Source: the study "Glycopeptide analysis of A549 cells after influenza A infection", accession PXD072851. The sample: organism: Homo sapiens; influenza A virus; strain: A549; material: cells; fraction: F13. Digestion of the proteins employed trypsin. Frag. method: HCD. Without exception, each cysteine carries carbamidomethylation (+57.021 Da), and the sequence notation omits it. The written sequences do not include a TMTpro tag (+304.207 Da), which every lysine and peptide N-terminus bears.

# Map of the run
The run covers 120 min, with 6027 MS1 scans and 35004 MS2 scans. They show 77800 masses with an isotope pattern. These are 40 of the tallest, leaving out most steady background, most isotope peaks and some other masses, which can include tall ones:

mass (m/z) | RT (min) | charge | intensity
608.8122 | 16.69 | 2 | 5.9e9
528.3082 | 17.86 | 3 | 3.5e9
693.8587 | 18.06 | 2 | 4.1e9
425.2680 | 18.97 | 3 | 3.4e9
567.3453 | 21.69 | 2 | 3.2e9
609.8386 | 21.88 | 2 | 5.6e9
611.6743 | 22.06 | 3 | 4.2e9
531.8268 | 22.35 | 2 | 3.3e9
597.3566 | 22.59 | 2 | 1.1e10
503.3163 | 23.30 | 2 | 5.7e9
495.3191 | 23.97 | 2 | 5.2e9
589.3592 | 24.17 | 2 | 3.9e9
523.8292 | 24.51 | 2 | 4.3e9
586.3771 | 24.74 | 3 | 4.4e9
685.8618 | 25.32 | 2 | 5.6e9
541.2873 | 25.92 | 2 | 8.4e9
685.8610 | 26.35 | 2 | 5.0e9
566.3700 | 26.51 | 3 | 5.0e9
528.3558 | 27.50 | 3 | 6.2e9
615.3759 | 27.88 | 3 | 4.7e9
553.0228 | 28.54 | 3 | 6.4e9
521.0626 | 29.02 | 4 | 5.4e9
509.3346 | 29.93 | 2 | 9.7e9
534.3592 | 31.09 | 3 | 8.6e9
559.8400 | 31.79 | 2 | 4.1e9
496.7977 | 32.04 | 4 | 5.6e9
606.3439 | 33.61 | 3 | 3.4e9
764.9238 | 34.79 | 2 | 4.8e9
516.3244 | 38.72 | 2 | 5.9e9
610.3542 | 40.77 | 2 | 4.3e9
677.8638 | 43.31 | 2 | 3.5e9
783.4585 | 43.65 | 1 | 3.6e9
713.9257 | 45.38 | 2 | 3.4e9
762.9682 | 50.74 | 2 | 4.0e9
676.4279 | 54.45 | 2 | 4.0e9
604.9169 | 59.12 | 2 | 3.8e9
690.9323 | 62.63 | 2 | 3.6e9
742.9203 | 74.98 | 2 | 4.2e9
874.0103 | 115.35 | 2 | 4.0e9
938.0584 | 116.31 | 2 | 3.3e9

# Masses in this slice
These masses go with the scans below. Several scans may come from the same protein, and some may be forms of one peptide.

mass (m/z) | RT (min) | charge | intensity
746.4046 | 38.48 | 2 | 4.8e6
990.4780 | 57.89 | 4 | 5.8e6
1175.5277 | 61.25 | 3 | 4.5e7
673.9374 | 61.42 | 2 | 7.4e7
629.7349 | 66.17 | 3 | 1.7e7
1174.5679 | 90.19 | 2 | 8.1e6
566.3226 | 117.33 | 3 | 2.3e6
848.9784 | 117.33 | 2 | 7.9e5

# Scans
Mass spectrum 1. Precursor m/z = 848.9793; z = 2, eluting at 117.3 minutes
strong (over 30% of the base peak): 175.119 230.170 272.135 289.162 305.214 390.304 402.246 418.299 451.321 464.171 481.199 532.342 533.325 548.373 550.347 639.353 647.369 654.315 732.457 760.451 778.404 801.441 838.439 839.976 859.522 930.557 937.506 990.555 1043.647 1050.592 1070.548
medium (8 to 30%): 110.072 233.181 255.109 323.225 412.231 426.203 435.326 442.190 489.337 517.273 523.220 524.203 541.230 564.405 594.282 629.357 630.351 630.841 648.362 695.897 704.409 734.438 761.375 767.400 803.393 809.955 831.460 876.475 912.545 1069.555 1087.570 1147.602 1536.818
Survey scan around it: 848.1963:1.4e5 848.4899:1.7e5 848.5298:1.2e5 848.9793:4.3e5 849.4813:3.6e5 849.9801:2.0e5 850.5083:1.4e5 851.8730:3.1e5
Sequence: LDNLVAILDINR with an aluminium ion in place of three protons (+23.958 Da); the site is not settled
ID confidence: 90%
Alternatives: none close
What each peak is: 175.119 [y1]; 289.162 [y2]; 402.246 [y3]; 541.230 [y4]; 654.315 [y5]; 767.400 [y6]; 838.439 [y7]; 937.506 [y8]; 1050.592 [y9]; 418.299 [b1]; 533.325 [b2]; 647.369 [b3]; 760.451 [b4]; 859.522 [b5]; 930.557 [b6]; 1043.647 [b7]; 272.135 [y2-NH3]; 523.220 [y4-H2O]; 524.203 [y4-NH3]; 1147.602 [y10-NH3]; 629.357 [b3-H2O]; 912.545 [b6-H2O]; 390.304 [a1]; 732.457 [a4]; 839.976 [precursor-H2O(2+)]; 305.214 [whole tag]

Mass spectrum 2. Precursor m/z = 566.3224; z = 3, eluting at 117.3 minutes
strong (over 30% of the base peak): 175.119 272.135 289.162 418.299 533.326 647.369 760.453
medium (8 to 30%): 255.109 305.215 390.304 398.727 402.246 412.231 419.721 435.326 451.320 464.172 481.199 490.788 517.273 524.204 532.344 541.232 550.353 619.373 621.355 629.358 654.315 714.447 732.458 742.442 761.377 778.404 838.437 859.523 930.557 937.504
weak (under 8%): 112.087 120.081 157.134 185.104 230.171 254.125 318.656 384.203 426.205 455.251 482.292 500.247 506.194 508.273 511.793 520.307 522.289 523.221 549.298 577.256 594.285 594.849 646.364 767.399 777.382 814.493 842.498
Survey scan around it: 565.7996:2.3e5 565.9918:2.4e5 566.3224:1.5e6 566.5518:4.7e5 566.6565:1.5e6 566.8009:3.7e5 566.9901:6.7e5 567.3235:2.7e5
The same neutral mass as scan 1, at another charge and at about the same time. Shared peaks include scan 1's y1, y2, y3, y4, y5, y6, y7 and y8.
Sequence: LDNLVAILDINR with an aluminium ion in place of three protons (+23.958 Da); the site is not settled
ID confidence: 90%
Alternatives: none close
What each peak is: 175.119 [y1]; 289.162 [y2]; 402.246 [y3]; 541.232 [y4]; 654.315 [y5]; 767.399 [y6]; 384.203 [y6(2+)]; 838.437 [y7]; 419.721 [y7(2+)]; 937.504 [y8]; 418.299 [b1]; 533.326 [b2]; 647.369 [b3]; 760.453 [b4]; 859.523 [b5]; 930.557 [b6]; 272.135 [y2-NH3]; 523.221 [y4-H2O]; 524.204 [y4-NH3]; 318.656 [y5-H2O(2+)]; 629.358 [b3-H2O]; 742.442 [b4-H2O]; 842.498 [b5-NH3]; 390.304 [a1]; 619.373 [a3]; 732.458 [a4]; 112.087 [immonium R-NH3]; 305.215 [whole tag]

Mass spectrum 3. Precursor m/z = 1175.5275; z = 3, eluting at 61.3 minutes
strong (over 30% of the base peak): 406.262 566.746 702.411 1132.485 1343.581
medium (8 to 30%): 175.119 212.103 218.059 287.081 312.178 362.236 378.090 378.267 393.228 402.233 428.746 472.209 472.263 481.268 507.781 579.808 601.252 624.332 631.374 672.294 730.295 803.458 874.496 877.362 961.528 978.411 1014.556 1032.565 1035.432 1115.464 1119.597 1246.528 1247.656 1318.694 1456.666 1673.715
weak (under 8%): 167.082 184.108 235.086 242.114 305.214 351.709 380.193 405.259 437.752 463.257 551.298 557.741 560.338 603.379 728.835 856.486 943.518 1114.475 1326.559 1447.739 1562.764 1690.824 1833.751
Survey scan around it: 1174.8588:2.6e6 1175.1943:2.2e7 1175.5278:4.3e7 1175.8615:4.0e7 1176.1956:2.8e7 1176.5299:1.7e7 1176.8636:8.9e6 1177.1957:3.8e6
Sequence: TPGAATASASGAAEDGACGCLPNPGTFEECHR selected as M+1
ID confidence: 99%
Alternatives: none close
What each peak is: 175.119 [y1]; 312.178 [y2]; 472.209 [y3]; 601.252 [y4]; 730.295 [y5]; 877.362 [y6]; 978.411 [y7]; 1035.432 [y8]; 1132.485 [y9]; 566.746 [y9(2+)]; 1246.528 [y10]; 1343.581 [y11]; 672.294 [y11(2+)]; 1456.666 [y12]; 728.835 [y12(2+)]; 1673.715 [y14]; 1833.751 [y15]; 406.262 [b1]; 560.338 [b3]; 631.374 [b4]; 702.411 [b5]; 803.458 [b6]; 874.496 [b7]; 961.528 [b8]; 1032.565 [b9]; 1119.597 [b10]; 1247.656 [b12]; 1318.694 [b13]; 1447.739 [b14]; 1562.764 [b15]; 1690.824 [b17]; 1114.475 [y9-H2O]; 1115.464 [y9-NH3]; 557.741 [y9-H2O(2+)]; 1326.559 [y11-NH3]; 856.486 [b7-H2O]; 943.518 [b8-H2O]; 1014.556 [b9-H2O]; 378.267 [a1]; 603.379 [a4]; 184.108 [PN-CO internal]; 212.103 [PN internal]; 218.059 [CG internal]; 378.090 [CGC internal]; 305.214 [whole tag]

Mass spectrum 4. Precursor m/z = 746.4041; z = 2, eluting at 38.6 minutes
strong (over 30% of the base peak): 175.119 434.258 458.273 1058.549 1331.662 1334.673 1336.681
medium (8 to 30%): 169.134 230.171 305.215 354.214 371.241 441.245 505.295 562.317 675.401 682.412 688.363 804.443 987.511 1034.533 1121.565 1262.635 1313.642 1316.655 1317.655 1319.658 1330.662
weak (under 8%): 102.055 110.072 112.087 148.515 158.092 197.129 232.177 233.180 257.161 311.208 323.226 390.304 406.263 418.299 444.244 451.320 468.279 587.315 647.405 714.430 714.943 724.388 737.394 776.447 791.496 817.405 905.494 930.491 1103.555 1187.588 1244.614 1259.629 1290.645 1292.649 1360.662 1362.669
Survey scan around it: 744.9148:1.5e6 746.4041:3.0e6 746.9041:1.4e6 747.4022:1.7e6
Sequence: EAGLETESPVR
ID confidence: 99%
Alternatives: none close
What each peak is: 175.119 [y1]; 371.241 [y3]; 458.273 [y4]; 587.315 [y5]; 688.363 [y6]; 817.405 [y7]; 930.491 [y8]; 987.511 [y9]; 1058.549 [y10]; 434.258 [b1]; 505.295 [b2]; 562.317 [b3]; 675.401 [b4]; 804.443 [b5]; 905.494 [b6]; 1034.533 [b7]; 1121.565 [b8]; 158.092 [y1-NH3]; 257.161 [y2-NH3]; 354.214 [y3-NH3]; 441.245 [y4-NH3]; 1103.555 [b8-H2O]; 406.263 [a1]; 647.405 [a4]; 776.447 [a5]; 737.394 [precursor-H2O(2+)]; 169.134 [PV-CO internal]; 197.129 [PV internal]; 102.055 [immonium E]; 112.087 [immonium R-NH3]; 305.215 [whole tag]

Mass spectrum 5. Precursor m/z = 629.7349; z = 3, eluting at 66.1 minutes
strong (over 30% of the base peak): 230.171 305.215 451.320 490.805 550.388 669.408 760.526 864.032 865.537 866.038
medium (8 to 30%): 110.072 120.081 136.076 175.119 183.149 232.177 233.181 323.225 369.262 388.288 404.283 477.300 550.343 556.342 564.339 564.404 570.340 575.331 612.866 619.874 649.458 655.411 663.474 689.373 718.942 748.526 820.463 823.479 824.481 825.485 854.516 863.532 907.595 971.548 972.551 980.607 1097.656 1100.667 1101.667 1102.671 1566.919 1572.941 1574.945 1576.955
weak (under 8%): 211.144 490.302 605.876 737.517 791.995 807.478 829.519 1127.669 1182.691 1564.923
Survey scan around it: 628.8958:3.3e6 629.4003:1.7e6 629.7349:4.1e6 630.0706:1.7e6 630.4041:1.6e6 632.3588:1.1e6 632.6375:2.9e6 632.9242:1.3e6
Sequence: KESWVVVK
ID confidence: 95%
Alternatives: none close
What each peak is: 451.320 [y1]; 550.388 [y2]; 649.458 [y3]; 748.526 [y4]; 737.517 [b1]; 369.262 [b1(2+)]; 477.300 [b3(2+)]; 570.340 [b4(2+)]; 619.874 [b5(2+)]; 669.408 [b6(2+)]; 718.942 [b7(2+)]; 305.215 [whole tag]
Looks chimeric with: KQDFPLVK/3 at m/z 629.73, with 663.474 [y3]; 760.526 [y4]; 907.595 [y5]; 980.607 [b3]; 1127.669 [b4]

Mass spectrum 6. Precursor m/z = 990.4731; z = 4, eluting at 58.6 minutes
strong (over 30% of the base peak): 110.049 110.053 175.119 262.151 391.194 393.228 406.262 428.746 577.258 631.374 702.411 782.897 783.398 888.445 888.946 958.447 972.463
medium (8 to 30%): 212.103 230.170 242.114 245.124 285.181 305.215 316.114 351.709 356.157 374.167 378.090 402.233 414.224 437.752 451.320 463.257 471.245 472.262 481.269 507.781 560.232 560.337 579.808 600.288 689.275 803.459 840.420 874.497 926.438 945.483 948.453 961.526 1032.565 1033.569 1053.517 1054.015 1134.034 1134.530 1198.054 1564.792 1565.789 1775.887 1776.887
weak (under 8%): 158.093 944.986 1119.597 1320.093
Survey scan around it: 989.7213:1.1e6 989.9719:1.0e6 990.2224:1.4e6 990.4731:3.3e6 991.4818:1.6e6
Sequence: TPGAATASASGAAEDGACGCLPN[+0.9840]PGTFEECHRK selected as M+2
ID confidence: 55%
Alternatives: TPGAATASASGAAEDGACGCLPNPGTFEECHRK selected as M+3 (35%)
What each peak is (top candidate): 451.320 [y1]; 1564.792 [y10]; 782.897 [y10(2+)]; 840.420 [y11(2+)]; 1776.887 [y12]; 888.946 [y12(2+)]; 945.483 [y13(2+)]; 1054.015 [y15(2+)]; 1134.034 [y16(2+)]; 1198.054 [y18(2+)]; 1320.093 [y20(2+)]; 406.262 [b1]; 560.337 [b3]; 631.374 [b4]; 702.411 [b5]; 803.459 [b6]; 874.497 [b7]; 961.526 [b8]; 1032.565 [b9]; 1119.597 [b10]; 316.114 [AED internal]; 378.090 [CGC internal]; 305.215 [whole tag]; 783.398 [y10(2+) isotope]; 1033.569 [b9 isotope]; 1134.530 [y16(2+) isotope]; 1565.789 [y10 isotope]

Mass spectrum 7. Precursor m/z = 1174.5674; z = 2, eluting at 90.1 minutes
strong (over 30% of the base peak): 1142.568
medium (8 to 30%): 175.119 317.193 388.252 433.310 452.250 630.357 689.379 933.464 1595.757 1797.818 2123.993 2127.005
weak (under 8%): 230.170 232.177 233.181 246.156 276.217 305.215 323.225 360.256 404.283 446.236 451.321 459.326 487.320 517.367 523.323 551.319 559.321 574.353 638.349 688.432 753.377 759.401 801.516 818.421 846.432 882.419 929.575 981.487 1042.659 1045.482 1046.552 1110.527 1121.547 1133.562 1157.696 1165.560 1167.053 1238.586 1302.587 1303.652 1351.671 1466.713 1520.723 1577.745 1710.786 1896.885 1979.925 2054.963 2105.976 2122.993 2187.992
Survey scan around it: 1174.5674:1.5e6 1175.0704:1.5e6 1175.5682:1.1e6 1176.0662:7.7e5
Sequence: M[+15.9949]VSDEYEQLSSEALEAAR
ID confidence: 99%
Alternatives: none close
What each peak is: 175.119 [y1]; 246.156 [y2]; 317.193 [y3]; 446.236 [y4]; 559.321 [y5]; 630.357 [y6]; 759.401 [y7]; 846.432 [y8]; 933.464 [y9]; 1046.552 [y10]; 1303.652 [y12]; 1466.713 [y13]; 1595.757 [y14]; 1710.786 [y15]; 1797.818 [y16]; 1896.885 [y17]; 452.250 [b1]; 551.319 [b2]; 638.349 [b3]; 753.377 [b4]; 882.419 [b5]; 1045.482 [b6]; 1302.587 [b8]; 1577.745 [y14-H2O]; 487.320 [b2-CH4SO]; 574.353 [b3-CH4SO]; 689.379 [b4-CH4SO]; 818.421 [b5-CH4SO]; 981.487 [b6-CH4SO]; 1110.527 [b7-CH4SO]; 1238.586 [b8-CH4SO]; 1351.671 [b9-CH4SO]; 523.323 [a2]; 1142.568 [precursor-CH4SO(2+)]; 1165.560 [precursor-H2O(2+)]; 305.215 [whole tag]

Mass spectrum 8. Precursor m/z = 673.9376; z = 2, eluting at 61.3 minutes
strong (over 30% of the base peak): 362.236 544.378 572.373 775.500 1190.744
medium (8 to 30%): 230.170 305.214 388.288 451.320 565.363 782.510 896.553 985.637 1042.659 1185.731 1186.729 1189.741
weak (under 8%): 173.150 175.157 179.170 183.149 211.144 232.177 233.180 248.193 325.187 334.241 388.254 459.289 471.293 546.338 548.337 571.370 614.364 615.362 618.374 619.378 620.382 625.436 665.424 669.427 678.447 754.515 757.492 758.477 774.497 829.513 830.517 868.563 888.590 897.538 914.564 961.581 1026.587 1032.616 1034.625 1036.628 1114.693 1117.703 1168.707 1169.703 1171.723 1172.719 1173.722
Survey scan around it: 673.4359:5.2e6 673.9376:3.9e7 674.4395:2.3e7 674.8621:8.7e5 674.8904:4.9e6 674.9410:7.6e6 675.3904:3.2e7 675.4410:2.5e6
Sequence: GPLPLNK
ID confidence: 99%
Alternatives: none close
What each peak is: 451.320 [y1]; 565.363 [y2]; 678.447 [y3]; 775.500 [y4]; 388.254 [y4(2+)]; 888.590 [y5]; 985.637 [y6]; 362.236 [b1]; 459.289 [b2]; 572.373 [b3]; 669.427 [b4]; 782.510 [b5]; 896.553 [b6]; 548.337 [y2-NH3]; 757.492 [y4-H2O]; 758.477 [y4-NH3]; 334.241 [a1]; 544.378 [a3]; 754.515 [a5]; 868.563 [a6]; 665.424 [precursor-NH3(2+)]; 183.149 [PL-CO internal]; 211.144 [PL internal]; 325.187 [PLN internal]; 305.214 [whole tag]

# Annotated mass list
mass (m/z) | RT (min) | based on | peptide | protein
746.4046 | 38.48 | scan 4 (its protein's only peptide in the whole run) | EAGLETESPVR | FKBP11 (rests on one peptide)
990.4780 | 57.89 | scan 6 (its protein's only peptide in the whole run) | TPGAATASASGAAEDGACGCLPN[+0.9840]PGTFEECHRK selected as M+2 (uncertain) | TOMM40 (rests on one peptide)
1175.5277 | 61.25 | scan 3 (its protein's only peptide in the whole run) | TPGAATASASGAAEDGACGCLPNPGTFEECHR selected as M+1 | TOMM40 (rests on one peptide)
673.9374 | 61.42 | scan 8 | GPLPLNK | TP53BP1
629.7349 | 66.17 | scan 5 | KESWVVVK | RUSF1
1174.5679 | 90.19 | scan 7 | M[+15.9949]VSDEYEQLSSEALEAAR | RPL10 (or a close relative)
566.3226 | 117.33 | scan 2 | LDNLVAILDINR with an aluminium ion in place of three protons (+23.958 Da); the site is not settled | TKT
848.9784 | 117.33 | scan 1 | LDNLVAILDINR, carrying an aluminium ion in place of three protons (+23.958 Da) at an undetermined site | TKT

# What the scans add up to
- Scans 3 and 6: 2 peptides of Mitochondrial import receptor subunit TOM40 homolog (TOMM40, O96008). These scans cover residues 57-89 of its 361 residues.